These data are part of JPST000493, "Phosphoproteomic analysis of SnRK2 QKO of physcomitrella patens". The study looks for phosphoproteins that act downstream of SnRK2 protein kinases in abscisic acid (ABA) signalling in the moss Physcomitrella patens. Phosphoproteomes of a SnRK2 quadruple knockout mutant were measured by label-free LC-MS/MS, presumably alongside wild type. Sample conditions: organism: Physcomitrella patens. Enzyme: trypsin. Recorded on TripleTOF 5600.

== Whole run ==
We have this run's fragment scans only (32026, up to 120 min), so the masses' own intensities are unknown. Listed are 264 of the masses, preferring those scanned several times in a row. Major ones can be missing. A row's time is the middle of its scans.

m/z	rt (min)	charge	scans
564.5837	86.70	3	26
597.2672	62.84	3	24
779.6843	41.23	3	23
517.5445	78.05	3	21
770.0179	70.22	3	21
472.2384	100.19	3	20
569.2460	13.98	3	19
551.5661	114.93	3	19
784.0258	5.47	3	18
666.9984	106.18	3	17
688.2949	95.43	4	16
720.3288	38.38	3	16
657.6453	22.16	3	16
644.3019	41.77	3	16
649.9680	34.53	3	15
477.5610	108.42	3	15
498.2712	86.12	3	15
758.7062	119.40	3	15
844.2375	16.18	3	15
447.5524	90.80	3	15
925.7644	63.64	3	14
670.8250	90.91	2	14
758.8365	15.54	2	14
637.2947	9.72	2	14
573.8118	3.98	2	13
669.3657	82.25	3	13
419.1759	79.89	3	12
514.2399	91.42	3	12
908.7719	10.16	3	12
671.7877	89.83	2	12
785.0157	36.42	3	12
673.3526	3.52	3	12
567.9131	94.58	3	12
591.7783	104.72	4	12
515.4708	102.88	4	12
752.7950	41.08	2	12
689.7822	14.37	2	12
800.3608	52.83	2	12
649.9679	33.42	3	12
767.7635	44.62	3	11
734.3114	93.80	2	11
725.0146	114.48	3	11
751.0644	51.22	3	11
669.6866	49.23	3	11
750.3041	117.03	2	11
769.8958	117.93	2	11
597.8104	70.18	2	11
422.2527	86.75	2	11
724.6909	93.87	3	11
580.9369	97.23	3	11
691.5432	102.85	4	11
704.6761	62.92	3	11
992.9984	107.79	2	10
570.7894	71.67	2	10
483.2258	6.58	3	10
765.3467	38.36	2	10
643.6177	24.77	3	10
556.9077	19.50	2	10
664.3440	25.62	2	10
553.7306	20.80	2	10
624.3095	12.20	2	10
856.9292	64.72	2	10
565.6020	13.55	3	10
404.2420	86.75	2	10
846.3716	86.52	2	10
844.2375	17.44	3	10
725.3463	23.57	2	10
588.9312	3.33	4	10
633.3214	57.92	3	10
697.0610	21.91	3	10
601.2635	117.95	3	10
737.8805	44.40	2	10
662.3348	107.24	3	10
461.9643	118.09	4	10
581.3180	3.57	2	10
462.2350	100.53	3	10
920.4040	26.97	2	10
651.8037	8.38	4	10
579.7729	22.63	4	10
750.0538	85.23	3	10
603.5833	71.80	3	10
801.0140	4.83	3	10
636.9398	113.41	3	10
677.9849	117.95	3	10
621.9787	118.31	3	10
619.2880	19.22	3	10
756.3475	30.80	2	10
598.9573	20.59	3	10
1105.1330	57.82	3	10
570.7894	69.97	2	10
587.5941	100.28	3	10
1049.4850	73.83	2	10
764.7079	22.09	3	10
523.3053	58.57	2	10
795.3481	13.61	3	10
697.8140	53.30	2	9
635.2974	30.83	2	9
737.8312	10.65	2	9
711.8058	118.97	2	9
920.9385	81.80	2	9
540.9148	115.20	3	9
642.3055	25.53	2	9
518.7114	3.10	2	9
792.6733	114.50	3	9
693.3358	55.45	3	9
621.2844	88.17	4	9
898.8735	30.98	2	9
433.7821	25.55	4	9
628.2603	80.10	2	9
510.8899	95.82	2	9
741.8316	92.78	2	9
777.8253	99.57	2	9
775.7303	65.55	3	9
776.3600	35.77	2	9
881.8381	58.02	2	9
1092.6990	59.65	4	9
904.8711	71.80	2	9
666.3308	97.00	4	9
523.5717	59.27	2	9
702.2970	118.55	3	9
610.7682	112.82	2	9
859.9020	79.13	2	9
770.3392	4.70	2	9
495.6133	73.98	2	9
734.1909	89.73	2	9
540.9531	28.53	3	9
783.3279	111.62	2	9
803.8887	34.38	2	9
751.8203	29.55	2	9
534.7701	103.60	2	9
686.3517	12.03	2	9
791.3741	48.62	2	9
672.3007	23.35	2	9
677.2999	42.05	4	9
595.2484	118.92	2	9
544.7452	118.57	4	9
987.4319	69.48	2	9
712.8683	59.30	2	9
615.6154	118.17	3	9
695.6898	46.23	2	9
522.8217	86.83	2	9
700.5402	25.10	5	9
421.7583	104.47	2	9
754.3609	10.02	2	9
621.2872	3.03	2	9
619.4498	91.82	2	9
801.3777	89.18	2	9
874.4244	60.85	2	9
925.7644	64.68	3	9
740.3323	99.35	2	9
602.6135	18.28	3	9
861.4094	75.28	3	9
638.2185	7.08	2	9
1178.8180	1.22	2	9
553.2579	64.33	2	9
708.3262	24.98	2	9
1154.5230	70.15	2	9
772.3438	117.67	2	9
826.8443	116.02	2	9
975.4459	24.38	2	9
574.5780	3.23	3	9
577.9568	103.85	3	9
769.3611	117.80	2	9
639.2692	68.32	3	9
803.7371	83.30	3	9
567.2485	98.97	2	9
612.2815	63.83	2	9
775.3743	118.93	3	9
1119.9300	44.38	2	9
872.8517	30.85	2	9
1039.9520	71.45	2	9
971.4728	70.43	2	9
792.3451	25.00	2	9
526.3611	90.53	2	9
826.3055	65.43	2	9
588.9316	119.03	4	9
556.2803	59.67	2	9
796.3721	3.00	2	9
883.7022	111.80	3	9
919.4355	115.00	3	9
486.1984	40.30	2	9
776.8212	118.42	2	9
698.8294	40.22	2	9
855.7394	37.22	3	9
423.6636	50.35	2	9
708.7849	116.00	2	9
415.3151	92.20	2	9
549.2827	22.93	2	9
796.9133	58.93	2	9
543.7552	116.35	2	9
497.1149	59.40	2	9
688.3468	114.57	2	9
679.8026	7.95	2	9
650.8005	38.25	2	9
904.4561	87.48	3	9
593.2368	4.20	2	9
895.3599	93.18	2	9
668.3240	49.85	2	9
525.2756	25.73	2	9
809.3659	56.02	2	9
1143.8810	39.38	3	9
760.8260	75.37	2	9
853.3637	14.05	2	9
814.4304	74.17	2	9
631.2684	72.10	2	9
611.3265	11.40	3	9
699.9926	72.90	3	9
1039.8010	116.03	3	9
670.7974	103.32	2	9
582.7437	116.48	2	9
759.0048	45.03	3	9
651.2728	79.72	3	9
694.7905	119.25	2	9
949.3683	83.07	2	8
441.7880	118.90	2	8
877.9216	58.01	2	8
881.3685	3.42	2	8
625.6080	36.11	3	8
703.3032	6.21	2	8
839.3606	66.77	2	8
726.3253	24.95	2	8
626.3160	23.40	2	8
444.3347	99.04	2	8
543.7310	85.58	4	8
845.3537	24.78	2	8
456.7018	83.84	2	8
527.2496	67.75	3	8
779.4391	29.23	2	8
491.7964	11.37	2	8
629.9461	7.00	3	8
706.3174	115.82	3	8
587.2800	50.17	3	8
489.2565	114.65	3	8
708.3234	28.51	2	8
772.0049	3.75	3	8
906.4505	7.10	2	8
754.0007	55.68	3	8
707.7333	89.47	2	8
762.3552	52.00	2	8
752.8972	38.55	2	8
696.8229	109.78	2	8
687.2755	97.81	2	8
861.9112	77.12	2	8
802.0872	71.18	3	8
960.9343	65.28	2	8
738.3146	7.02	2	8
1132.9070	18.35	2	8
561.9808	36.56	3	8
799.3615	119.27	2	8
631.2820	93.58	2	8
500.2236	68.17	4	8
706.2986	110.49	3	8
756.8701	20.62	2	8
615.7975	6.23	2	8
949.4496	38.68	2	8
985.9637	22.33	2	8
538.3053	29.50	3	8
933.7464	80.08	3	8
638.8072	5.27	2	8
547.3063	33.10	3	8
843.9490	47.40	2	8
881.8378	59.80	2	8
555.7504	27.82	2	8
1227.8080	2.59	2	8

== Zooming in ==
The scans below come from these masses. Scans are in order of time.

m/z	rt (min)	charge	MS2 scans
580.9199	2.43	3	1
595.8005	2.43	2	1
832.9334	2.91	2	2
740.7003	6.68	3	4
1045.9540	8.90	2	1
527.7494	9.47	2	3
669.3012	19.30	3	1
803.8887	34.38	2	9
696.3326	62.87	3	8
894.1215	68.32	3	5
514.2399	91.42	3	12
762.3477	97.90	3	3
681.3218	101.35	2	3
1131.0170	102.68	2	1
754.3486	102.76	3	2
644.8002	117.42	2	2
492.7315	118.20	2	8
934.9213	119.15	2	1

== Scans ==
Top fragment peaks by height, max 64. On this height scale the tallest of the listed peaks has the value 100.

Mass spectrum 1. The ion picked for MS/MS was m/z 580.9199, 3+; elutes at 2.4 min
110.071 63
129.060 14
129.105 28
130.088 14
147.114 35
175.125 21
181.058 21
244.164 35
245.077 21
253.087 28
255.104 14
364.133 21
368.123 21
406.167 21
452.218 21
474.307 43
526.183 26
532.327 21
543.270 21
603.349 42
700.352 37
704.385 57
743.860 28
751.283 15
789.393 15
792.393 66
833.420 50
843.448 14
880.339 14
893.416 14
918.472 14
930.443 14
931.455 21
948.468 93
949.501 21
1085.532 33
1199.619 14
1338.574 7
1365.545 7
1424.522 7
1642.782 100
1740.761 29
Sequence: S(+79.97)SSSNLHDETESLVR [55%] or SS(+79.97)SSNLHDETESLVR [35%] or SSS(+79.97)SNLHDETESLVR [5%]
Too few site-determining ions to place the modification firmly.
Explained peaks (top candidate):
110.071 63 Imm-H
129.060 14 unassigned
129.105 28 unassigned
130.088 14 unassigned
147.114 35 unassigned
175.125 21 unassigned
181.058 21 unassigned
244.164 35 unassigned
245.077 21 unassigned
253.087 28 unassigned
255.104 14 unassigned
364.133 21 unassigned
368.123 21 unassigned
406.167 21 unassigned
452.218 21 unassigned
474.307 43 y4
526.183 26 unassigned
532.327 21 unassigned
543.270 21 y9++
603.349 42 y5
700.352 37 y12++
704.385 57 unassigned
743.860 28 y13++
751.283 15 unassigned
789.393 15 unassigned
792.393 66 unassigned
833.420 50 unassigned
843.448 14 unassigned
880.339 14 unassigned
893.416 14 unassigned
918.472 14 unassigned
930.443 14 y8-H2O
931.455 21 y8-NH3
948.468 93 y8
949.501 21 unassigned
1085.532 33 y9
1199.619 14 unassigned
1338.574 7 unassigned
1365.545 7 unassigned
1424.522 7 unassigned
1642.782 100 unassigned
1740.761 29 parent

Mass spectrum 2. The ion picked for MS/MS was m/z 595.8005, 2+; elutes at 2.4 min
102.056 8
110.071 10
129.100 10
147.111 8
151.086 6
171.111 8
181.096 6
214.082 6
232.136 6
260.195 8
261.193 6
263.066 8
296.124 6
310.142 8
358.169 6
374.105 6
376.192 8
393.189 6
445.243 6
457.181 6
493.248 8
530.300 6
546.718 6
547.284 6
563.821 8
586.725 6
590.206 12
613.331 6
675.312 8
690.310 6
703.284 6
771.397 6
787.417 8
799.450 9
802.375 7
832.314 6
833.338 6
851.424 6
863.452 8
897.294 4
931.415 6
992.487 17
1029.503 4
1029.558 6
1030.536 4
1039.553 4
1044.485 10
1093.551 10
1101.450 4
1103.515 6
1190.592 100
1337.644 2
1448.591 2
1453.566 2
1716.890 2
Sequence: PTEM(+15.99)DLEVIK [99%]
Explained peaks:
102.056 8 unassigned
110.071 10 unassigned
129.100 10 y1-H2O
147.111 8 y1
151.086 6 unassigned
171.111 8 a2
181.096 6 b2-H2O
214.082 6 unassigned
232.136 6 unassigned
260.195 8 y2
261.193 6 unassigned
263.066 8 unassigned
296.124 6 unassigned
310.142 8 b3-H2O
358.169 6 unassigned
374.105 6 unassigned
376.192 8 unassigned
393.189 6 unassigned
445.243 6 unassigned
457.181 6 b4-H2O
493.248 8 unassigned
530.300 6 unassigned
546.718 6 unassigned
547.284 6 y9++
563.821 8 unassigned
586.725 6 unassigned
590.206 12 b5
613.331 6 unassigned
675.312 8 unassigned
690.310 6 unassigned
703.284 6 b6
771.397 6 unassigned
787.417 8 unassigned
799.450 9 y7-CH4SO
802.375 7 unassigned
832.314 6 unassigned
833.338 6 unassigned
851.424 6 unassigned
863.452 8 y7
897.294 4 unassigned
931.415 6 b8
992.487 17 y8
1029.503 4 unassigned
1029.558 6 unassigned
1030.536 4 unassigned
1039.553 4 unassigned
1044.485 10 b9
1093.551 10 y9
1101.450 4 unassigned
1103.515 6 unassigned
1190.592 100 parent
1337.644 2 unassigned
1448.591 2 unassigned
1453.566 2 unassigned
1716.890 2 unassigned

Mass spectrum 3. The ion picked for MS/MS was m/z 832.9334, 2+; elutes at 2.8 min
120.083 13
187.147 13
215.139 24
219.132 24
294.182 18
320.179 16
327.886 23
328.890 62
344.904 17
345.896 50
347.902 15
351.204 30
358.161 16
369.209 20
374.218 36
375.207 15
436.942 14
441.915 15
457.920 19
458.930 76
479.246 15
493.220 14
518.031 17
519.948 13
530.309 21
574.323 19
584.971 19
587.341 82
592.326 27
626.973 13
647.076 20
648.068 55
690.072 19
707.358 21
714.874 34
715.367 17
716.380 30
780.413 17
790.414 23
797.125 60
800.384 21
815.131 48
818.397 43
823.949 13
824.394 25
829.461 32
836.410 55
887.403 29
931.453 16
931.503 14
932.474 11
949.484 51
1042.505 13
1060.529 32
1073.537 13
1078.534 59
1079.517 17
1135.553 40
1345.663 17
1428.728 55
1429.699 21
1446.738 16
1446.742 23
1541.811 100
Sequence: LTYTLDEIEGPLTIS [99%]
Explained peaks:
120.083 13 unassigned
187.147 13 a2
215.139 24 b2
219.132 24 y2
294.182 18 unassigned
320.179 16 y3
327.886 23 unassigned
328.890 62 unassigned
344.904 17 unassigned
345.896 50 unassigned
347.902 15 unassigned
351.204 30 unassigned
358.161 16 int LDE
369.209 20 int GPLT
374.218 36 unassigned
375.207 15 unassigned
436.942 14 unassigned
441.915 15 unassigned
457.920 19 unassigned
458.930 76 unassigned
479.246 15 b4
493.220 14 unassigned
518.031 17 unassigned
519.948 13 unassigned
530.309 21 y5
574.323 19 b5-H2O
584.971 19 unassigned
587.341 82 y6
592.326 27 b5
626.973 13 unassigned
647.076 20 unassigned
648.068 55 unassigned
690.072 19 unassigned
707.358 21 b6
714.874 34 unassigned
715.367 17 unassigned
716.380 30 y7
780.413 17 unassigned
790.414 23 unassigned
797.125 60 unassigned
800.384 21 unassigned
815.131 48 unassigned
818.397 43 b7-H2O
823.949 13 unassigned
824.394 25 unassigned
829.461 32 y8
836.410 55 b7
887.403 29 unassigned
931.453 16 unassigned
931.503 14 unassigned
932.474 11 unassigned
949.484 51 b8
1042.505 13 unassigned
1060.529 32 b9-H2O
1073.537 13 y10
1078.534 59 b9
1079.517 17 unassigned
1135.553 40 b10
1345.663 17 b12
1428.728 55 b13-H2O
1429.699 21 unassigned
1446.738 16 b13
1446.742 23 unassigned
1541.811 100 b14-H2O

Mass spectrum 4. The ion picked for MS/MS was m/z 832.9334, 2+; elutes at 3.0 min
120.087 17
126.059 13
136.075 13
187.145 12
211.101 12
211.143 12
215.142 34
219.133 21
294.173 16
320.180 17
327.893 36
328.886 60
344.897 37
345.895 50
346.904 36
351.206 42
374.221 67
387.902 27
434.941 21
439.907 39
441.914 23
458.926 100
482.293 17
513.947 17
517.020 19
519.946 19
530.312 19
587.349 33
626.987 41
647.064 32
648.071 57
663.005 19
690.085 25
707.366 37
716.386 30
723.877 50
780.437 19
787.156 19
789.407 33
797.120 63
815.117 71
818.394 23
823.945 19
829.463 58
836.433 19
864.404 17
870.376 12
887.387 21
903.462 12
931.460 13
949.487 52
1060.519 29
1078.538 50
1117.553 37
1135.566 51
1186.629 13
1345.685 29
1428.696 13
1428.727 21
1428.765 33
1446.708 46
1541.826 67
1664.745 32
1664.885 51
The same precursor as scan 3 and at about the same time. Shared peaks include that scan's b12, b13, y2, y3, y5, y6, y7 and y8.
Sequence: LTYTLDEIEGPLTIS [99%]
Explained peaks:
120.087 17 unassigned
126.059 13 unassigned
136.075 13 Imm-Y
187.145 12 a2
211.101 12 unassigned
211.143 12 unassigned
215.142 34 b2
219.133 21 y2
294.173 16 unassigned
320.180 17 y3
327.893 36 unassigned
328.886 60 unassigned
344.897 37 unassigned
345.895 50 unassigned
346.904 36 unassigned
351.206 42 unassigned
374.221 67 unassigned
387.902 27 unassigned
434.941 21 unassigned
439.907 39 unassigned
441.914 23 unassigned
458.926 100 unassigned
482.293 17 unassigned
513.947 17 unassigned
517.020 19 unassigned
519.946 19 unassigned
530.312 19 y5
587.349 33 y6
626.987 41 unassigned
647.064 32 unassigned
648.071 57 unassigned
663.005 19 unassigned
690.085 25 unassigned
707.366 37 b6
716.386 30 y7
723.877 50 unassigned
780.437 19 unassigned
787.156 19 unassigned
789.407 33 unassigned
797.120 63 unassigned
815.117 71 unassigned
818.394 23 b7-H2O
823.945 19 parent-H2O++
829.463 58 y8
836.433 19 unassigned
864.404 17 unassigned
870.376 12 unassigned
887.387 21 unassigned
903.462 12 unassigned
931.460 13 b8-H2O
949.487 52 b8
1060.519 29 b9-H2O
1078.538 50 b9
1117.553 37 b10-H2O
1135.566 51 b10
1186.629 13 y11
1345.685 29 b12
1428.696 13 unassigned
1428.727 21 b13-H2O
1428.765 33 unassigned
1446.708 46 b13
1541.826 67 b14-H2O
1664.745 32 unassigned
1664.885 51 unassigned

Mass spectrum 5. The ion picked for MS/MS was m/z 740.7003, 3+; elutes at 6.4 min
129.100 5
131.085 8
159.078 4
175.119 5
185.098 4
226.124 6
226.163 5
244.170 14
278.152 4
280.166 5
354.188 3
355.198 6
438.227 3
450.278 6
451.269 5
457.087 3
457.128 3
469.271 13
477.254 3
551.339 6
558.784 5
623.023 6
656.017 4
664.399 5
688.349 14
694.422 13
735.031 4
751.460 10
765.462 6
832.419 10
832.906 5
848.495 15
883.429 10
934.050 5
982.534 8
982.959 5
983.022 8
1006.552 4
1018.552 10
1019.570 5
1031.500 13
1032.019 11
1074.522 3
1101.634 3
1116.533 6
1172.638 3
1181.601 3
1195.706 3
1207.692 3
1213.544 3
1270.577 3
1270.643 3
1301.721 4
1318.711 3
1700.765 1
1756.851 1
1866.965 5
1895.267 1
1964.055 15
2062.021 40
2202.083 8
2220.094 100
Sequence: GTPSLTPRLT(+79.97)PTGS(+79.97)PKPQPK [30%] or GTPS(+79.97)LTPRLTPTGS(+79.97)PKPQPK [25%] or GTPSLT(+79.97)PRLTPTGS(+79.97)PKPQPK [25%]
Too few site-determining ions to place the modification firmly.
Explained peaks (top candidate):
129.100 5 unassigned
131.085 8 unassigned
159.078 4 b2
175.119 5 unassigned
185.098 4 unassigned
226.124 6 unassigned
226.163 5 unassigned
244.170 14 y2
278.152 4 unassigned
280.166 5 unassigned
354.188 3 unassigned
355.198 6 y3-NH3
438.227 3 b5-H2O
450.278 6 unassigned
451.269 5 y4-H2O
457.087 3 unassigned
457.128 3 unassigned
469.271 13 y4
477.254 3 unassigned
551.339 6 unassigned
558.784 5 y10++
623.023 6 unassigned
656.017 4 unassigned
664.399 5 unassigned
688.349 14 unassigned
694.422 13 y6
735.031 4 parent-NH3+++
751.460 10 unassigned
765.462 6 unassigned
832.419 10 unassigned
832.906 5 unassigned
848.495 15 unassigned
883.429 10 unassigned
934.050 5 unassigned
982.534 8 y18-H3PO4++
982.959 5 unassigned
983.022 8 unassigned
1006.552 4 b10-H3PO4
1018.552 10 y10-H3PO4
1019.570 5 unassigned
1031.500 13 y18++
1032.019 11 unassigned
1074.522 3 unassigned
1101.634 3 unassigned
1116.533 6 y10
1172.638 3 unassigned
1181.601 3 unassigned
1195.706 3 unassigned
1207.692 3 unassigned
1213.544 3 unassigned
1270.577 3 unassigned
1270.643 3 unassigned
1301.721 4 unassigned
1318.711 3 unassigned
1700.765 1 unassigned
1756.851 1 unassigned
1866.965 5 y17-H3PO4
1895.267 1 unassigned
1964.055 15 y18-H3PO4
2062.021 40 y18
2202.083 8 unassigned
2220.094 100 parent

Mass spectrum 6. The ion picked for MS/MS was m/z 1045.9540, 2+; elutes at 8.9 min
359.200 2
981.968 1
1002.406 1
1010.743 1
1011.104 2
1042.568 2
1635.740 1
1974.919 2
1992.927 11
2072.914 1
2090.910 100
Sequence: GREDESTIEVQSFSS(+79.97)PSR [30%] or GREDES(+79.97)TIEVQSFSSPSR [10%] or GREDESTIEVQS(+79.97)FSSPSR [10%] or GREDESTIEVQSFS(+79.97)SPSR [5%]
Too few site-determining ions to place the modification firmly.
Explained peaks (top candidate):
359.200 2 y3
981.968 1 unassigned
1002.406 1 unassigned
1010.743 1 unassigned
1011.104 2 unassigned
1042.568 2 unassigned
1635.740 1 unassigned
1974.919 2 unassigned
1992.927 11 unassigned
2072.914 1 unassigned
2090.910 100 parent

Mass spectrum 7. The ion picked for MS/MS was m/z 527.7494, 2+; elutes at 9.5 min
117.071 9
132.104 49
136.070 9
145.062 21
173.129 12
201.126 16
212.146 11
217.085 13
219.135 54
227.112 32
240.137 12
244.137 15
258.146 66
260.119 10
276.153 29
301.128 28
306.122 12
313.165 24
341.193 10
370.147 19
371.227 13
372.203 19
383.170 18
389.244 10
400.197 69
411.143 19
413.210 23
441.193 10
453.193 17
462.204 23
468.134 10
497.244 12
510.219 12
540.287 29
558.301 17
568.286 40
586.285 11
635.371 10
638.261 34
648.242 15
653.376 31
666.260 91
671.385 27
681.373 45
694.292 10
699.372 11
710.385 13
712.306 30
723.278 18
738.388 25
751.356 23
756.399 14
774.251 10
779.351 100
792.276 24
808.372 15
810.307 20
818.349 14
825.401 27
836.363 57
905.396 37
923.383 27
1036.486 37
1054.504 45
Sequence: SRS(+79.97)SPALGSL [60%] or SRSS(+79.97)PALGSL [30%]
Too few site-determining ions to place the modification firmly.
Explained peaks (top candidate):
117.071 9 unassigned
132.104 49 y1
136.070 9 unassigned
145.062 21 int GS
173.129 12 unassigned
201.126 16 y2-H2O
212.146 11 unassigned
217.085 13 unassigned
219.135 54 y2
227.112 32 b2-NH3
240.137 12 unassigned
244.137 15 b2
258.146 66 y3-H2O
260.119 10 unassigned
276.153 29 y3
301.128 28 unassigned
306.122 12 unassigned
313.165 24 b3-H3PO4
341.193 10 b7-H3PO4++
370.147 19 unassigned
371.227 13 y4-H2O
372.203 19 unassigned
383.170 18 unassigned
389.244 10 y4
400.197 69 b4-H3PO4
411.143 19 b3
413.210 23 b9-H3PO4++
441.193 10 unassigned
453.193 17 b9-H2O++
462.204 23 b9++
468.134 10 unassigned
497.244 12 b5-H3PO4
510.219 12 unassigned
540.287 29 unassigned
558.301 17 unassigned
568.286 40 b6-H3PO4
586.285 11 unassigned
635.371 10 unassigned
638.261 34 unassigned
648.242 15 b6-H2O
653.376 31 unassigned
666.260 91 b6
671.385 27 unassigned
681.373 45 b7-H3PO4
694.292 10 unassigned
699.372 11 unassigned
710.385 13 unassigned
712.306 30 unassigned
723.278 18 unassigned
738.388 25 b8-H3PO4
751.356 23 a7
756.399 14 unassigned
774.251 10 unassigned
779.351 100 b7
792.276 24 unassigned
808.372 15 a8
810.307 20 unassigned
818.349 14 b8-H2O
825.401 27 unassigned
836.363 57 b8
905.396 37 b9-H2O
923.383 27 b9
1036.486 37 unassigned
1054.504 45 unassigned

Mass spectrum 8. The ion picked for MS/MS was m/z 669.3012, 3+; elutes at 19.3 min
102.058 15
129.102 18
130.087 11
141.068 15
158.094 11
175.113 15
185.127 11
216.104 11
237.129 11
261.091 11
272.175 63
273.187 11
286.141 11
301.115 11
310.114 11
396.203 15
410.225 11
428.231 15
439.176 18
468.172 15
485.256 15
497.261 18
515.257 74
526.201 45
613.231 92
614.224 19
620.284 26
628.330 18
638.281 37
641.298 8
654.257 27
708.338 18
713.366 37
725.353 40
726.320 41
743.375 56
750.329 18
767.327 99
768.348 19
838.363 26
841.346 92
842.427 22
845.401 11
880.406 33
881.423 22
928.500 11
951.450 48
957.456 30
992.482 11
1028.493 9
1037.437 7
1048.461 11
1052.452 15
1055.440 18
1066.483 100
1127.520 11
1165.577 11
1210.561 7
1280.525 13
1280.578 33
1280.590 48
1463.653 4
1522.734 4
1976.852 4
Sequence: IGDHSQELADVDLSSS(+79.97)PR [95%]
Explained peaks:
102.058 15 unassigned
129.102 18 unassigned
130.087 11 unassigned
141.068 15 unassigned
158.094 11 y1-NH3
175.113 15 unassigned
185.127 11 int LA
216.104 11 unassigned
237.129 11 unassigned
261.091 11 unassigned
272.175 63 y2
273.187 11 unassigned
286.141 11 b3
301.115 11 unassigned
310.114 11 int GDH
396.203 15 unassigned
410.225 11 unassigned
428.231 15 y4-H3PO4
439.176 18 y3
468.172 15 unassigned
485.256 15 unassigned
497.261 18 unassigned
515.257 74 y5-H3PO4
526.201 45 y4
613.231 92 y5
614.224 19 unassigned
620.284 26 y11++
628.330 18 y6-H3PO4
638.281 37 b6
641.298 8 unassigned
654.257 27 unassigned
708.338 18 unassigned
713.366 37 unassigned
725.353 40 unassigned
726.320 41 y6
743.375 56 y7-H3PO4
750.329 18 unassigned
767.327 99 b7
768.348 19 unassigned
838.363 26 unassigned
841.346 92 y7
842.427 22 y8-H3PO4
845.401 11 unassigned
880.406 33 b8
881.423 22 unassigned
928.500 11 unassigned
951.450 48 b9
957.456 30 y9-H3PO4
992.482 11 unassigned
1028.493 9 y10-H3PO4
1037.437 7 y9-H2O
1048.461 11 b10-H2O
1052.452 15 unassigned
1055.440 18 y9
1066.483 100 b10
1127.520 11 unassigned
1165.577 11 unassigned
1210.561 7 unassigned
1280.525 13 unassigned
1280.578 33 b12
1280.590 48 unassigned
1463.653 4 b14-NH3
1522.734 4 unassigned
1976.852 4 unassigned

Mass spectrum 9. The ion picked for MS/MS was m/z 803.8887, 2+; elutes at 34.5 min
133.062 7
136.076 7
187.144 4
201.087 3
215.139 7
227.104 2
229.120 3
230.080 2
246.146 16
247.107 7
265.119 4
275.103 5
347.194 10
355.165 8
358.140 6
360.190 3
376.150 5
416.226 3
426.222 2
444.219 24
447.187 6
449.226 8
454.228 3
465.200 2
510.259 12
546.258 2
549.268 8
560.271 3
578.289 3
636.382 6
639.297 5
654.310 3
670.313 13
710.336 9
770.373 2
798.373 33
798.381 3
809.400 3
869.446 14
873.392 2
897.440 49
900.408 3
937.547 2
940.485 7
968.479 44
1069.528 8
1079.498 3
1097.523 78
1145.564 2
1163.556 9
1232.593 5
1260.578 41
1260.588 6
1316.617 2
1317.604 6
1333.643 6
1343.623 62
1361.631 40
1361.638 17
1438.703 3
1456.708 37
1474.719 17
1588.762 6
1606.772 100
Sequence: DRATPEQVAEYTLN [99%]
Explained peaks:
133.062 7 y1
136.076 7 Imm-Y
187.144 4 int TL-CO
201.087 3 int AE
215.139 7 int TL
227.104 2 int PE
229.120 3 y2-NH3
230.080 2 unassigned
246.146 16 y2
247.107 7 int YT-H2O
265.119 4 int YT
275.103 5 unassigned
347.194 10 y3
355.165 8 unassigned
358.140 6 unassigned
360.190 3 unassigned
376.150 5 unassigned
416.226 3 a4
426.222 2 unassigned
444.219 24 b4
447.187 6 unassigned
449.226 8 b8++
454.228 3 int PEQV
465.200 2 int AEYT
510.259 12 y4
546.258 2 unassigned
549.268 8 b10++
560.271 3 unassigned
578.289 3 unassigned
636.382 6 unassigned
639.297 5 y5
654.310 3 int PEQVAE
670.313 13 b6
710.336 9 y6
770.373 2 unassigned
798.373 33 b7
798.381 3 unassigned
809.400 3 y7
869.446 14 a8
873.392 2 unassigned
897.440 49 b8
900.408 3 unassigned
937.547 2 unassigned
940.485 7 a9
968.479 44 b9
1069.528 8 a10
1079.498 3 b10-H2O
1097.523 78 b10
1145.564 2 y10-H2O
1163.556 9 y10
1232.593 5 a11
1260.578 41 unassigned
1260.588 6 b11
1316.617 2 unassigned
1317.604 6 unassigned
1333.643 6 a12
1343.623 62 b12-H2O
1361.631 40 b12
1361.638 17 unassigned
1438.703 3 unassigned
1456.708 37 b13-H2O
1474.719 17 b13
1588.762 6 unassigned
1606.772 100 parent

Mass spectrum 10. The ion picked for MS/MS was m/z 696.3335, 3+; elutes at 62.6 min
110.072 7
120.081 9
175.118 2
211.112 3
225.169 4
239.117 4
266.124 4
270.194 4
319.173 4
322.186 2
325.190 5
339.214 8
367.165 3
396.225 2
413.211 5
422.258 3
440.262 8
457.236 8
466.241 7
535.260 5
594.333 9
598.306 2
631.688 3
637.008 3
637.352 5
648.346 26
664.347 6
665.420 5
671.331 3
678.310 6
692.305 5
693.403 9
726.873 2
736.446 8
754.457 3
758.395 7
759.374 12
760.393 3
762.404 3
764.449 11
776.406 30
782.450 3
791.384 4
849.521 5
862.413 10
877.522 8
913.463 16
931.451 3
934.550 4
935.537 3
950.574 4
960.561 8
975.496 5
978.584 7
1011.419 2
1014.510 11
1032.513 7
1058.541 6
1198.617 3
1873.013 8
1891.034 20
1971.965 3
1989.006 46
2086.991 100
Sequence: RLS(+79.97)TPGVALTHQLS(+79.97)FGSR [55%] or RLST(+79.97)PGVALTHQLS(+79.97)FGSR [45%]
Too few site-determining ions to place the modification firmly.
Explained peaks (top candidate):
110.072 7 Imm-H
120.081 9 Imm-F
175.118 2 y1
211.112 3 unassigned
225.169 4 unassigned
239.117 4 unassigned
266.124 4 int HQ
270.194 4 b2
319.173 4 y3
322.186 2 unassigned
325.190 5 unassigned
339.214 8 b3-H3PO4
367.165 3 unassigned
396.225 2 unassigned
413.211 5 unassigned
422.258 3 unassigned
440.262 8 b4-H3PO4
457.236 8 y8-H3PO4++
466.241 7 y4
535.260 5 y5-H3PO4
594.333 9 b6-H3PO4
598.306 2 b11-H2O++
631.688 3 unassigned
637.008 3 unassigned
637.352 5 unassigned
648.346 26 y6-H3PO4
664.347 6 unassigned
665.420 5 unassigned
671.331 3 b12++
678.310 6 unassigned
692.305 5 b6
693.403 9 b7-H3PO4
726.873 2 unassigned
736.446 8 unassigned
754.457 3 unassigned
758.395 7 unassigned
759.374 12 unassigned
760.393 3 unassigned
762.404 3 b14-H3PO4++
764.449 11 b8-H3PO4
776.406 30 y7-H3PO4
782.450 3 unassigned
791.384 4 b7
849.521 5 unassigned
862.413 10 b8
877.522 8 b9-H3PO4
913.463 16 y8-H3PO4
931.451 3 unassigned
934.550 4 unassigned
935.537 3 unassigned
950.574 4 unassigned
960.561 8 unassigned
975.496 5 b9
978.584 7 b10-H3PO4
1011.419 2 unassigned
1014.510 11 y9-H3PO4
1032.513 7 unassigned
1058.541 6 b10-H2O
1198.617 3 y11-H3PO4
1873.013 8 unassigned
1891.034 20 unassigned
1971.965 3 unassigned
1989.006 46 unassigned
2086.991 100 parent

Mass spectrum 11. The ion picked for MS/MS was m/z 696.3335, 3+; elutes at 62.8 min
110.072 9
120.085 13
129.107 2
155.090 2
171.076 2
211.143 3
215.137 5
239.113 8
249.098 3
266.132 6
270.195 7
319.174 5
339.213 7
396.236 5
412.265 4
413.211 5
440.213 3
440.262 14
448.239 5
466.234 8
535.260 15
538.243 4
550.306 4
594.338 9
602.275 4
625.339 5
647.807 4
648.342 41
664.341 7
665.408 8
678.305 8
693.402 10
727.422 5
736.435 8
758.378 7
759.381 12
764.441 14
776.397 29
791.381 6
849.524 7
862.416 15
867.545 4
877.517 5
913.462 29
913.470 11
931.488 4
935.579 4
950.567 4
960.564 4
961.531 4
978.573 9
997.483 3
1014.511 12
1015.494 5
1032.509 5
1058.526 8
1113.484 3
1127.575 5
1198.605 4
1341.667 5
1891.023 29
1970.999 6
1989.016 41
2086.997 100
Sequence: RLS(+79.97)TPGVALTHQLS(+79.97)FGSR [50%] or RLST(+79.97)PGVALTHQLS(+79.97)FGSR [35%] or RLS(+79.97)TPGVALTHQLSFGS(+79.97)R [5%]
Too few site-determining ions to place the modification firmly.
Explained peaks (top candidate):
110.072 9 Imm-H
120.085 13 unassigned
129.107 2 unassigned
155.090 2 unassigned
171.076 2 unassigned
211.143 3 unassigned
215.137 5 unassigned
239.113 8 int TH
249.098 3 unassigned
266.132 6 unassigned
270.195 7 b2
319.174 5 y3
339.213 7 b3-H3PO4
396.236 5 unassigned
412.265 4 unassigned
413.211 5 unassigned
440.213 3 unassigned
440.262 14 b4-H3PO4
448.239 5 y4-H2O
466.234 8 y4
535.260 15 y5-H3PO4
538.243 4 b4
550.306 4 unassigned
594.338 9 b6-H3PO4
602.275 4 unassigned
625.339 5 unassigned
647.807 4 unassigned
648.342 41 y6-H3PO4
664.341 7 unassigned
665.408 8 unassigned
678.305 8 unassigned
693.402 10 b7-H3PO4
727.422 5 unassigned
736.435 8 unassigned
758.378 7 unassigned
759.381 12 unassigned
764.441 14 b8-H3PO4
776.397 29 y7-H3PO4
791.381 6 b7
849.524 7 unassigned
862.416 15 b8
867.545 4 unassigned
877.517 5 b9-H3PO4
913.462 29 y8-H3PO4
913.470 11 unassigned
931.488 4 unassigned
935.579 4 unassigned
950.567 4 unassigned
960.564 4 unassigned
961.531 4 unassigned
978.573 9 b10-H3PO4
997.483 3 unassigned
1014.511 12 y9-H3PO4
1015.494 5 unassigned
1032.509 5 unassigned
1058.526 8 b10-H2O
1113.484 3 unassigned
1127.575 5 y10-H3PO4
1198.605 4 unassigned
1341.667 5 b12
1891.023 29 unassigned
1970.999 6 unassigned
1989.016 41 unassigned
2086.997 100 parent

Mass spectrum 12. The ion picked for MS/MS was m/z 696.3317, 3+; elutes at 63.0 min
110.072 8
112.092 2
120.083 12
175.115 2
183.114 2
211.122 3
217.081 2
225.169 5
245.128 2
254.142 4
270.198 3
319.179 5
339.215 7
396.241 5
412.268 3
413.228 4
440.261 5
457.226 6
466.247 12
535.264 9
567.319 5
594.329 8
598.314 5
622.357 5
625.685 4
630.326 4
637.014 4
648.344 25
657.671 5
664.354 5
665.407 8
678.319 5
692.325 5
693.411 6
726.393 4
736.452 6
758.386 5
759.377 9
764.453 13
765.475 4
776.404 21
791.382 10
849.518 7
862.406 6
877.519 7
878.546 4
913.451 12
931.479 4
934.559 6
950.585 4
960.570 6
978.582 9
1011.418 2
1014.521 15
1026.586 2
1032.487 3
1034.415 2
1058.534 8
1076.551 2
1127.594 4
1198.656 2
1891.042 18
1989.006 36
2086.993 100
Sequence: RLS(+79.97)TPGVALTHQLS(+79.97)FGSR [50%] or RLST(+79.97)PGVALTHQLS(+79.97)FGSR [50%]
Too few site-determining ions to place the modification firmly.
Explained peaks (top candidate):
110.072 8 Imm-H
112.092 2 unassigned
120.083 12 Imm-F
175.115 2 unassigned
183.114 2 unassigned
211.122 3 unassigned
217.081 2 unassigned
225.169 5 unassigned
245.128 2 y2-NH3
254.142 4 unassigned
270.198 3 unassigned
319.179 5 unassigned
339.215 7 b3-H3PO4
396.241 5 unassigned
412.268 3 unassigned
413.228 4 unassigned
440.261 5 b4-H3PO4
457.226 6 unassigned
466.247 12 y4
535.264 9 y5-H3PO4
567.319 5 unassigned
594.329 8 b6-H3PO4
598.314 5 b11-H2O++
622.357 5 b12-H3PO4++
625.685 4 unassigned
630.326 4 unassigned
637.014 4 unassigned
648.344 25 y6-H3PO4
657.671 5 unassigned
664.354 5 unassigned
665.407 8 unassigned
678.319 5 unassigned
692.325 5 b6
693.411 6 b7-H3PO4
726.393 4 y14-H3PO4++
736.452 6 unassigned
758.386 5 unassigned
759.377 9 unassigned
764.453 13 b8-H3PO4
765.475 4 unassigned
776.404 21 y7-H3PO4
791.382 10 b7
849.518 7 unassigned
862.406 6 b8
877.519 7 b9-H3PO4
878.546 4 unassigned
913.451 12 y8-H3PO4
931.479 4 unassigned
934.559 6 unassigned
950.585 4 unassigned
960.570 6 unassigned
978.582 9 b10-H3PO4
1011.418 2 unassigned
1014.521 15 y9-H3PO4
1026.586 2 unassigned
1032.487 3 unassigned
1034.415 2 unassigned
1058.534 8 b10-H2O
1076.551 2 b10
1127.594 4 y10-H3PO4
1198.656 2 y11-H3PO4
1891.042 18 unassigned
1989.006 36 unassigned
2086.993 100 parent

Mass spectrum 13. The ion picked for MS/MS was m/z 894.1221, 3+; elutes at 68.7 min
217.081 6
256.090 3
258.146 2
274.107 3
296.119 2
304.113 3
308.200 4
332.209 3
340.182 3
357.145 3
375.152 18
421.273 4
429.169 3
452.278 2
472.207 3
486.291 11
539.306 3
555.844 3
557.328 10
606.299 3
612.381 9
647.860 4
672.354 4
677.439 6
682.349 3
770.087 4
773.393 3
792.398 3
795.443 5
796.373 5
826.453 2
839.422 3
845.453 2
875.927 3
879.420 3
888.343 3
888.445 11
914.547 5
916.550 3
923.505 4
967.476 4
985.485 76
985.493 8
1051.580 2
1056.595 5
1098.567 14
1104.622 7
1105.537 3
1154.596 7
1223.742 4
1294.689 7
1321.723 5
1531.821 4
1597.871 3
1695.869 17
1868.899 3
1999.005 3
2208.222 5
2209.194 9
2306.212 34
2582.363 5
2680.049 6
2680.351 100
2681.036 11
Sequence: ASDTPPLLQKPAS(+79.97)PVIPTDDAPLEK [99%]
Explained peaks:
217.081 6 int DT
256.090 3 b3-H2O
258.146 2 y2-H2O
274.107 3 b3
296.119 2 unassigned
304.113 3 int SDT
308.200 4 int PPL
332.209 3 unassigned
340.182 3 unassigned
357.145 3 b4-H2O
375.152 18 b4
421.273 4 unassigned
429.169 3 unassigned
452.278 2 unassigned
472.207 3 b5
486.291 11 y4
539.306 3 unassigned
555.844 3 unassigned
557.328 10 y5
606.299 3 unassigned
612.381 9 unassigned
647.860 4 y12++
672.354 4 y6
677.439 6 int PPLLQK
682.349 3 b7
770.087 4 unassigned
773.393 3 unassigned
792.398 3 unassigned
795.443 5 unassigned
796.373 5 unassigned
826.453 2 unassigned
839.422 3 b16-H2O++
845.453 2 unassigned
875.927 3 unassigned
879.420 3 unassigned
888.343 3 unassigned
888.445 11 y8
914.547 5 unassigned
916.550 3 unassigned
923.505 4 unassigned
967.476 4 y9-H2O
985.485 76 y9
985.493 8 unassigned
1051.580 2 b10
1056.595 5 unassigned
1098.567 14 y10
1104.622 7 y21-H3PO4++
1105.537 3 unassigned
1154.596 7 unassigned
1223.742 4 unassigned
1294.689 7 y12
1321.723 5 unassigned
1531.821 4 y15-H3PO4
1597.871 3 b16-H3PO4
1695.869 17 b16
1868.899 3 y17-NH3
1999.005 3 y18
2208.222 5 y21-H3PO4
2209.194 9 y20
2306.212 34 y21
2582.363 5 unassigned
2680.049 6 unassigned
2680.351 100 parent
2681.036 11 unassigned

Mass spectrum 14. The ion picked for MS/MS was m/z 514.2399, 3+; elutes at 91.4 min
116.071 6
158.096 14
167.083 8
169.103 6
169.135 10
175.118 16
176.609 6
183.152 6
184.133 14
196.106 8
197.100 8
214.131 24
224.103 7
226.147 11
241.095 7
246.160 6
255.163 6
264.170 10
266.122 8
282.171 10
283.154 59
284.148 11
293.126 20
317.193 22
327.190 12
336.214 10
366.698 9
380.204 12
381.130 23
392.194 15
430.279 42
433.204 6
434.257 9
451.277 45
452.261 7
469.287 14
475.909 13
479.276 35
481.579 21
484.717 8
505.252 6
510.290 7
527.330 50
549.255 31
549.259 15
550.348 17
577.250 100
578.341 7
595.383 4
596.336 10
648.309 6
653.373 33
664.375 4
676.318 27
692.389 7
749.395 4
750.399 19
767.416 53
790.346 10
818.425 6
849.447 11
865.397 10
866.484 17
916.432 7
Sequence: RGS(+79.97)PVVNGS(+79.97)PIAAR [99%]
Explained peaks:
116.071 6 unassigned
158.096 14 unassigned
167.083 8 unassigned
169.103 6 unassigned
169.135 10 unassigned
175.118 16 y1
176.609 6 unassigned
183.152 6 unassigned
184.133 14 unassigned
196.106 8 unassigned
197.100 8 b2-NH3
214.131 24 b2
224.103 7 unassigned
226.147 11 unassigned
241.095 7 unassigned
246.160 6 y2
255.163 6 unassigned
264.170 10 y5++
266.122 8 unassigned
282.171 10 unassigned
283.154 59 b3-H3PO4
284.148 11 unassigned
293.126 20 unassigned
317.193 22 y3
327.190 12 y7-H3PO4++
336.214 10 unassigned
366.698 9 unassigned
380.204 12 b4-H3PO4
381.130 23 b3
392.194 15 unassigned
430.279 42 y4
433.204 6 y8++
434.257 9 unassigned
451.277 45 unassigned
452.261 7 unassigned
469.287 14 unassigned
475.909 13 unassigned
479.276 35 b5-H3PO4
481.579 21 parent-H3PO4+++
484.717 8 unassigned
505.252 6 unassigned
510.290 7 unassigned
527.330 50 y5
549.255 31 a5
549.259 15 unassigned
550.348 17 unassigned
577.250 100 b5
578.341 7 b6-H3PO4
595.383 4 unassigned
596.336 10 unassigned
648.309 6 unassigned
653.373 33 y7-H3PO4
664.375 4 unassigned
676.318 27 b6
692.389 7 b7-H3PO4
749.395 4 b8-H3PO4
750.399 19 unassigned
767.416 53 y8-H3PO4
790.346 10 unassigned
818.425 6 unassigned
849.447 11 unassigned
865.397 10 y8
866.484 17 y9-H3PO4
916.432 7 unassigned

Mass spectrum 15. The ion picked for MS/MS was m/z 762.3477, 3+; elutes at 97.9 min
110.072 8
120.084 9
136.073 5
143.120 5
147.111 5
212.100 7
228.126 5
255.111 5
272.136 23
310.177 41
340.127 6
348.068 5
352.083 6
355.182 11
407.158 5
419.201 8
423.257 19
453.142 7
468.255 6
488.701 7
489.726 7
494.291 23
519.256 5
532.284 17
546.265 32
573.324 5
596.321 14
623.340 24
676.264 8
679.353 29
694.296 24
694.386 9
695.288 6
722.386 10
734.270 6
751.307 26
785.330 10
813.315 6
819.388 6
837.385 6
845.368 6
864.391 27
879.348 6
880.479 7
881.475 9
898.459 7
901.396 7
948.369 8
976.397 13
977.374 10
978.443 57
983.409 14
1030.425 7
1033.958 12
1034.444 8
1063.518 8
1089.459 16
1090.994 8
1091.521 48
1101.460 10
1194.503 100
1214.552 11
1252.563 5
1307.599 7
Sequence: RDT(+79.97)LQGINLPNFDSDHYIS [99%]
Explained peaks:
110.072 8 Imm-H
120.084 9 Imm-F
136.073 5 Imm-Y
143.120 5 unassigned
147.111 5 unassigned
212.100 7 unassigned
228.126 5 unassigned
255.111 5 b2-NH3
272.136 23 b2
310.177 41 unassigned
340.127 6 int SDH
348.068 5 unassigned
352.083 6 unassigned
355.182 11 unassigned
407.158 5 unassigned
419.201 8 unassigned
423.257 19 unassigned
453.142 7 b3
468.255 6 b4-H3PO4
488.701 7 unassigned
489.726 7 b8++
494.291 23 unassigned
519.256 5 y4
532.284 17 unassigned
546.265 32 b9++
573.324 5 unassigned
596.321 14 b5-H3PO4
623.340 24 unassigned
676.264 8 unassigned
679.353 29 unassigned
694.296 24 b5
694.386 9 unassigned
695.288 6 unassigned
722.386 10 unassigned
734.270 6 unassigned
751.307 26 b6
785.330 10 unassigned
813.315 6 unassigned
819.388 6 unassigned
837.385 6 unassigned
845.368 6 unassigned
864.391 27 b7
879.348 6 unassigned
880.479 7 b8-H3PO4
881.475 9 unassigned
898.459 7 unassigned
901.396 7 unassigned
948.369 8 unassigned
976.397 13 unassigned
977.374 10 unassigned
978.443 57 b8
983.409 14 y8
1030.425 7 unassigned
1033.958 12 b17++
1034.444 8 unassigned
1063.518 8 unassigned
1089.459 16 unassigned
1090.994 8 unassigned
1091.521 48 b9
1101.460 10 unassigned
1194.503 100 y10
1214.552 11 unassigned
1252.563 5 unassigned
1307.599 7 y11

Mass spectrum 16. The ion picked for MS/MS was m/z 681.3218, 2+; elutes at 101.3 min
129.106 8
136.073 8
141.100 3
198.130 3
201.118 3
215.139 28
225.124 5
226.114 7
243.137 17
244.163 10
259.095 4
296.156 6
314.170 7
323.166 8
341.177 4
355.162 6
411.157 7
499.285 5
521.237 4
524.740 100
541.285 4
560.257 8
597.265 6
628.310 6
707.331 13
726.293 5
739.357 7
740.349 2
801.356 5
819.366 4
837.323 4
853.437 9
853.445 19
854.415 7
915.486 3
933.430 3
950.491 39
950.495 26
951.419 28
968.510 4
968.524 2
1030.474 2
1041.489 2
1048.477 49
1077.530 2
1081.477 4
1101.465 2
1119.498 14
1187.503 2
Sequence: ELAPPQESVS(+79.97)PK [95%]
Explained peaks:
129.106 8 unassigned
136.073 8 unassigned
141.100 3 unassigned
198.130 3 unassigned
201.118 3 unassigned
215.139 28 a2
225.124 5 b2-H2O
226.114 7 unassigned
243.137 17 b2
244.163 10 y2
259.095 4 unassigned
296.156 6 b3-H2O
314.170 7 b3
323.166 8 unassigned
341.177 4 unassigned
355.162 6 int PQE
411.157 7 y3
499.285 5 y5-H3PO4
521.237 4 unassigned
524.740 100 y9++
541.285 4 unassigned
560.257 8 y10++
597.265 6 y5
628.310 6 unassigned
707.331 13 unassigned
726.293 5 y6
739.357 7 unassigned
740.349 2 unassigned
801.356 5 unassigned
819.366 4 unassigned
837.323 4 y7-NH3
853.437 9 unassigned
853.445 19 y8-H3PO4
854.415 7 unassigned
915.486 3 unassigned
933.430 3 unassigned
950.491 39 unassigned
950.495 26 y9-H3PO4
951.419 28 y8
968.510 4 unassigned
968.524 2 unassigned
1030.474 2 y9-H2O
1041.489 2 unassigned
1048.477 49 y9
1077.530 2 unassigned
1081.477 4 unassigned
1101.465 2 b10-NH3
1119.498 14 y10
1187.503 2 unassigned

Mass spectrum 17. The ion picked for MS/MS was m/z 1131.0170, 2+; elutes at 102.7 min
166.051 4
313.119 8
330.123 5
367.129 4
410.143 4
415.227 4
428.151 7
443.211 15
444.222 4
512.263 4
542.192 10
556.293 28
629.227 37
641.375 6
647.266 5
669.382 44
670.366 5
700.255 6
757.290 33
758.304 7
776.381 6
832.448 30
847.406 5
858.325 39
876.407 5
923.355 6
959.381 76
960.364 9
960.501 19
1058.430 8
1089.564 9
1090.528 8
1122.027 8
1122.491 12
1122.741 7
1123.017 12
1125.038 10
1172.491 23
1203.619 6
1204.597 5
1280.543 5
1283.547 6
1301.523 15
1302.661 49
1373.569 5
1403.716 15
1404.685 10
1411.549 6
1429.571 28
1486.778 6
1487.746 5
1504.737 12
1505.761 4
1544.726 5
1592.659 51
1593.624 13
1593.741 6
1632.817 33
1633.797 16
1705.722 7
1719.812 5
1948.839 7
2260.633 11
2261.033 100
Sequence: IAEELIYGAENVTTGASNDFM(+15.99) [99%]
Explained peaks:
166.051 4 y1
313.119 8 y2
330.123 5 unassigned
367.129 4 unassigned
410.143 4 y3-H2O
415.227 4 unassigned
428.151 7 y3
443.211 15 b4
444.222 4 unassigned
512.263 4 unassigned
542.192 10 y4
556.293 28 b5
629.227 37 y5
641.375 6 unassigned
647.266 5 unassigned
669.382 44 b6
670.366 5 unassigned
700.255 6 y6
757.290 33 y7
758.304 7 unassigned
776.381 6 unassigned
832.448 30 b7
847.406 5 unassigned
858.325 39 y8
876.407 5 unassigned
923.355 6 unassigned
959.381 76 y9
960.364 9 unassigned
960.501 19 b9
1058.430 8 y10
1089.564 9 b10
1090.528 8 unassigned
1122.027 8 parent-H2O++
1122.491 12 parent-NH3++
1122.741 7 unassigned
1123.017 12 unassigned
1125.038 10 unassigned
1172.491 23 y11
1203.619 6 unassigned
1204.597 5 unassigned
1280.543 5 unassigned
1283.547 6 unassigned
1301.523 15 y12
1302.661 49 b12
1373.569 5 unassigned
1403.716 15 b13
1404.685 10 unassigned
1411.549 6 unassigned
1429.571 28 y14
1486.778 6 unassigned
1487.746 5 b14-NH3
1504.737 12 b14
1505.761 4 unassigned
1544.726 5 b15-NH3
1592.659 51 y15
1593.624 13 unassigned
1593.741 6 unassigned
1632.817 33 b16
1633.797 16 unassigned
1705.722 7 y16
1719.812 5 b17
1948.839 7 unassigned
2260.633 11 unassigned
2261.033 100 parent

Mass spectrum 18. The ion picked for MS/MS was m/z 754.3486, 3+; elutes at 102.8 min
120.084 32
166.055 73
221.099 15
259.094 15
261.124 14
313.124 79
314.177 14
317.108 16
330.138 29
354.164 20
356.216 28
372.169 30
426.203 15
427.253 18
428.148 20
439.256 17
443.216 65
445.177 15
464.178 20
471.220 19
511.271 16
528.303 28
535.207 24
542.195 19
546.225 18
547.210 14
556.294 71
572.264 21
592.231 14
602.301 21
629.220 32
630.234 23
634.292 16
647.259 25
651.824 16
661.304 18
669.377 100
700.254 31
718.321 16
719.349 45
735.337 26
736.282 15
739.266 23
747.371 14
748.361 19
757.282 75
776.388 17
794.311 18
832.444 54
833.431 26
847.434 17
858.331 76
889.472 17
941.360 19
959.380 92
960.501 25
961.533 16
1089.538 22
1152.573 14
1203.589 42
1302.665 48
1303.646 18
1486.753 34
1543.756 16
Same neutral mass as scan 17, in a different charge state and at about the same time. Recurring here: that scan's y2, y3, y4, y5, y6, y7, y8 and y9.
Sequence: IAEELIYGAENVTTGASNDFM(+15.99) [99%]
Explained peaks:
120.084 32 unassigned
166.055 73 y1
221.099 15 unassigned
259.094 15 int EE
261.124 14 unassigned
313.124 79 y2
314.177 14 b3
317.108 16 int SND
330.138 29 unassigned
354.164 20 unassigned
356.216 28 int ELI
372.169 30 unassigned
426.203 15 unassigned
427.253 18 unassigned
428.148 20 y3
439.256 17 unassigned
443.216 65 b4
445.177 15 unassigned
464.178 20 int SNDF
471.220 19 unassigned
511.271 16 unassigned
528.303 28 a5
535.207 24 unassigned
542.195 19 y4
546.225 18 unassigned
547.210 14 unassigned
556.294 71 b5
572.264 21 unassigned
592.231 14 unassigned
602.301 21 unassigned
629.220 32 y5
630.234 23 unassigned
634.292 16 unassigned
647.259 25 unassigned
651.824 16 unassigned
661.304 18 unassigned
669.377 100 b6
700.254 31 y6
718.321 16 unassigned
719.349 45 unassigned
735.337 26 unassigned
736.282 15 unassigned
739.266 23 y7-H2O
747.371 14 unassigned
748.361 19 unassigned
757.282 75 y7
776.388 17 unassigned
794.311 18 unassigned
832.444 54 b7
833.431 26 unassigned
847.434 17 unassigned
858.331 76 y8
889.472 17 b8
941.360 19 y9-H2O
959.380 92 y9
960.501 25 b9
961.533 16 unassigned
1089.538 22 b10
1152.573 14 unassigned
1203.589 42 b11
1302.665 48 b12
1303.646 18 unassigned
1486.753 34 b14-H2O
1543.756 16 b15-H2O

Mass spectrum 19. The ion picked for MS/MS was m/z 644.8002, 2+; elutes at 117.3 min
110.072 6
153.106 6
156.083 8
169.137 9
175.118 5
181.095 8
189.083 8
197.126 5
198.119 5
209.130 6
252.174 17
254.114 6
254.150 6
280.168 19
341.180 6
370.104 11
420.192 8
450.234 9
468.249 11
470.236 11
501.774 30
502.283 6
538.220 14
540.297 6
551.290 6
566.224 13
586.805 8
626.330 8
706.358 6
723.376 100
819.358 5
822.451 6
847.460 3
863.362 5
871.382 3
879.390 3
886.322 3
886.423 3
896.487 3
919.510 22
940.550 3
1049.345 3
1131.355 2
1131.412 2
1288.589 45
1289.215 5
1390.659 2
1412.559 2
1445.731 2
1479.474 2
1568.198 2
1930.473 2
Sequence: STT(+79.97)PVPGVSNLH [80%]
Explained peaks:
110.072 6 Imm-H
153.106 6 unassigned
156.083 8 unassigned
169.137 9 unassigned
175.118 5 unassigned
181.095 8 unassigned
189.083 8 unassigned
197.126 5 unassigned
198.119 5 unassigned
209.130 6 unassigned
252.174 17 unassigned
254.114 6 unassigned
254.150 6 int VPG
280.168 19 unassigned
341.180 6 unassigned
370.104 11 b3
420.192 8 unassigned
450.234 9 unassigned
468.249 11 b5-H3PO4
470.236 11 y4
501.774 30 y10-H3PO4++
502.283 6 unassigned
538.220 14 unassigned
540.297 6 unassigned
551.290 6 y5-H2O
566.224 13 b5
586.805 8 unassigned
626.330 8 y6
706.358 6 y7-NH3
723.376 100 y7
819.358 5 b8
822.451 6 y8
847.460 3 unassigned
863.362 5 unassigned
871.382 3 unassigned
879.390 3 unassigned
886.322 3 unassigned
886.423 3 unassigned
896.487 3 unassigned
919.510 22 y9
940.550 3 unassigned
1049.345 3 unassigned
1131.355 2 unassigned
1131.412 2 unassigned
1288.589 45 unassigned
1289.215 5 unassigned
1390.659 2 unassigned
1412.559 2 unassigned
1445.731 2 unassigned
1479.474 2 unassigned
1568.198 2 unassigned
1930.473 2 unassigned

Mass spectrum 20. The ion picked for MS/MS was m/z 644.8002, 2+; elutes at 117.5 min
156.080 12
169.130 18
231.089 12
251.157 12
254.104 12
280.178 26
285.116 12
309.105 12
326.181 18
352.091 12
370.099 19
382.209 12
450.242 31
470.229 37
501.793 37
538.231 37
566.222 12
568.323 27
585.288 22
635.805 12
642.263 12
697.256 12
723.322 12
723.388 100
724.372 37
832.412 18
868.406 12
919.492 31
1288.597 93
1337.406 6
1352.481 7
Sequence: S(+79.97)TTPVPGVSNLH [35%] or ST(+79.97)TPVPGVSNLH [10%] or STT(+79.97)PVPGVSNLH [10%]
Too few site-determining ions to place the modification firmly.
Explained peaks (top candidate):
156.080 12 unassigned
169.130 18 unassigned
231.089 12 unassigned
251.157 12 unassigned
254.104 12 unassigned
280.178 26 unassigned
285.116 12 unassigned
309.105 12 unassigned
326.181 18 unassigned
352.091 12 b3-H2O
370.099 19 b3
382.209 12 unassigned
450.242 31 unassigned
470.229 37 y4
501.793 37 unassigned
538.231 37 unassigned
566.222 12 b5
568.323 27 unassigned
585.288 22 unassigned
635.805 12 parent-H2O++
642.263 12 unassigned
697.256 12 unassigned
723.322 12 unassigned
723.388 100 y7
724.372 37 unassigned
832.412 18 unassigned
868.406 12 unassigned
919.492 31 y9
1288.597 93 unassigned
1337.406 6 unassigned
1352.481 7 unassigned

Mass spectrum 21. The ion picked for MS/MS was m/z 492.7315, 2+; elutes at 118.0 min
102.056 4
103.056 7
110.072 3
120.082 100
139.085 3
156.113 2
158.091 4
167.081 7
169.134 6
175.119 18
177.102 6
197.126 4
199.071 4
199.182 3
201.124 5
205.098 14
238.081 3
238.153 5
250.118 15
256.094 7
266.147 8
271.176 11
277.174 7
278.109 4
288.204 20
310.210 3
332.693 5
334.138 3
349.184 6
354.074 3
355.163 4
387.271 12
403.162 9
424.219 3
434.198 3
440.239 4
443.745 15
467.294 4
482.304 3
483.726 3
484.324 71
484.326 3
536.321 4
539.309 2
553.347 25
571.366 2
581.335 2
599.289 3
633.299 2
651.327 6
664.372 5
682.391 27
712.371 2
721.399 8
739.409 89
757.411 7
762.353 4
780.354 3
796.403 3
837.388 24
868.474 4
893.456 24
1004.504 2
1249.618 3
Sequence: FGES(+79.97)PVLR [99%]
Explained peaks:
102.056 4 Imm-E
103.056 7 unassigned
110.072 3 unassigned
120.082 100 Imm-F
139.085 3 unassigned
156.113 2 unassigned
158.091 4 y1-NH3
167.081 7 unassigned
169.134 6 int PV-CO
175.119 18 y1
177.102 6 a2
197.126 4 int PV
199.071 4 unassigned
199.182 3 unassigned
201.124 5 unassigned
205.098 14 b2
238.081 3 unassigned
238.153 5 unassigned
250.118 15 unassigned
256.094 7 unassigned
266.147 8 unassigned
271.176 11 y2-NH3
277.174 7 y5-H3PO4++
278.109 4 unassigned
288.204 20 y2
310.210 3 int PVL
332.693 5 unassigned
334.138 3 b3
349.184 6 unassigned
354.074 3 unassigned
355.163 4 unassigned
387.271 12 y3
403.162 9 b4-H3PO4
424.219 3 unassigned
434.198 3 unassigned
440.239 4 unassigned
443.745 15 parent-H3PO4++
467.294 4 y4-NH3
482.304 3 unassigned
483.726 3 parent-H2O++
484.324 71 y4
484.326 3 unassigned
536.321 4 unassigned
539.309 2 unassigned
553.347 25 y5-H3PO4
571.366 2 unassigned
581.335 2 unassigned
599.289 3 b6-H3PO4
633.299 2 unassigned
651.327 6 y5
664.372 5 unassigned
682.391 27 y6-H3PO4
712.371 2 b7-H3PO4
721.399 8 unassigned
739.409 89 y7-H3PO4
757.411 7 unassigned
762.353 4 y6-H2O
780.354 3 y6
796.403 3 unassigned
837.388 24 y7
868.474 4 unassigned
893.456 24 unassigned
1004.504 2 unassigned
1249.618 3 unassigned

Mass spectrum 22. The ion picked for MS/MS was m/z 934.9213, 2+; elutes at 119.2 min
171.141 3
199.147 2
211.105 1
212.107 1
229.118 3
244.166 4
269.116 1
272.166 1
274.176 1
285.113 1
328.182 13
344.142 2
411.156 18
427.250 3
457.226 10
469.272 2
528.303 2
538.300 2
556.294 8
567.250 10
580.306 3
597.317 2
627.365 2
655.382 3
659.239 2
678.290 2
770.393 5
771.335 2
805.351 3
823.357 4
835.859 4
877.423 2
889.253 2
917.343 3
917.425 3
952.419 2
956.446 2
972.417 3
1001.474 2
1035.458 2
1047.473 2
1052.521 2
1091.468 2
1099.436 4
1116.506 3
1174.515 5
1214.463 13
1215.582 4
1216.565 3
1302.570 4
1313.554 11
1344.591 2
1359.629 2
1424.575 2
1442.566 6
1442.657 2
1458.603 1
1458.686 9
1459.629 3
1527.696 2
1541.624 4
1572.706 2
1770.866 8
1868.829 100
Sequence: VVEVEVDM(+15.99)EQQGVS(+79.97)PK [99%]
Explained peaks:
171.141 3 unassigned
199.147 2 b2
211.105 1 int VE-H2O
212.107 1 unassigned
229.118 3 int VE
244.166 4 y2
269.116 1 unassigned
272.166 1 unassigned
274.176 1 unassigned
285.113 1 unassigned
328.182 13 b3
344.142 2 int EVD
411.156 18 y3
427.250 3 b4
457.226 10 int VEVE
469.272 2 y5-H3PO4
528.303 2 a5
538.300 2 unassigned
556.294 8 b5
567.250 10 y5
580.306 3 unassigned
597.317 2 unassigned
627.365 2 unassigned
655.382 3 unassigned
659.239 2 unassigned
678.290 2 y6-NH3
770.393 5 b7
771.335 2 y13++
805.351 3 y7-H2O
823.357 4 y7
835.859 4 y14++
877.423 2 unassigned
889.253 2 unassigned
917.343 3 unassigned
917.425 3 b8
952.419 2 y8
956.446 2 unassigned
972.417 3 unassigned
1001.474 2 y9-H3PO4
1035.458 2 unassigned
1047.473 2 unassigned
1052.521 2 unassigned
1091.468 2 unassigned
1099.436 4 y9
1116.506 3 y10-H3PO4
1174.515 5 b10
1214.463 13 y10
1215.582 4 y11-H3PO4
1216.565 3 unassigned
1302.570 4 b11
1313.554 11 y11
1344.591 2 y12-H3PO4
1359.629 2 b12
1424.575 2 y12-H2O
1442.566 6 y12
1442.657 2 unassigned
1458.603 1 unassigned
1458.686 9 b13
1459.629 3 unassigned
1527.696 2 b14-H3PO4
1541.624 4 y13
1572.706 2 y14-H3PO4
1770.866 8 unassigned
1868.829 100 parent

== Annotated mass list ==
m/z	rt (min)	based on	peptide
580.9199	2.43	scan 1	S(+79.97)SSSNLHDETESLVR (site uncertain)
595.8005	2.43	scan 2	PTEM(+15.99)DLEVIK
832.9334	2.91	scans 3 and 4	LTYTLDEIEGPLTIS
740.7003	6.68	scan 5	GTPSLTPRLT(+79.97)PTGS(+79.97)PKPQPK (only a guess)
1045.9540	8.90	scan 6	GREDESTIEVQSFSS(+79.97)PSR (only a guess)
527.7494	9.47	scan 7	SRS(+79.97)SPALGSL (site uncertain)
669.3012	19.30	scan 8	IGDHSQELADVDLSSS(+79.97)PR
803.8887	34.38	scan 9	DRATPEQVAEYTLN
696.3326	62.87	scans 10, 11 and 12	RLS(+79.97)TPGVALTHQLS(+79.97)FGSR (site uncertain)
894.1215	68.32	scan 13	ASDTPPLLQKPAS(+79.97)PVIPTDDAPLEK
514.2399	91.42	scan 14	RGS(+79.97)PVVNGS(+79.97)PIAAR
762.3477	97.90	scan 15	RDT(+79.97)LQGINLPNFDSDHYIS
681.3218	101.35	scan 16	ELAPPQESVS(+79.97)PK
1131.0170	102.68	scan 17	IAEELIYGAENVTTGASNDFM(+15.99)
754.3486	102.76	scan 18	IAEELIYGAENVTTGASNDFM(+15.99)
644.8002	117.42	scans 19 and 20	STT(+79.97)PVPGVSNLH (uncertain)
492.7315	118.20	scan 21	FGES(+79.97)PVLR
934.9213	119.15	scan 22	VVEVEVDM(+15.99)EQQGVS(+79.97)PK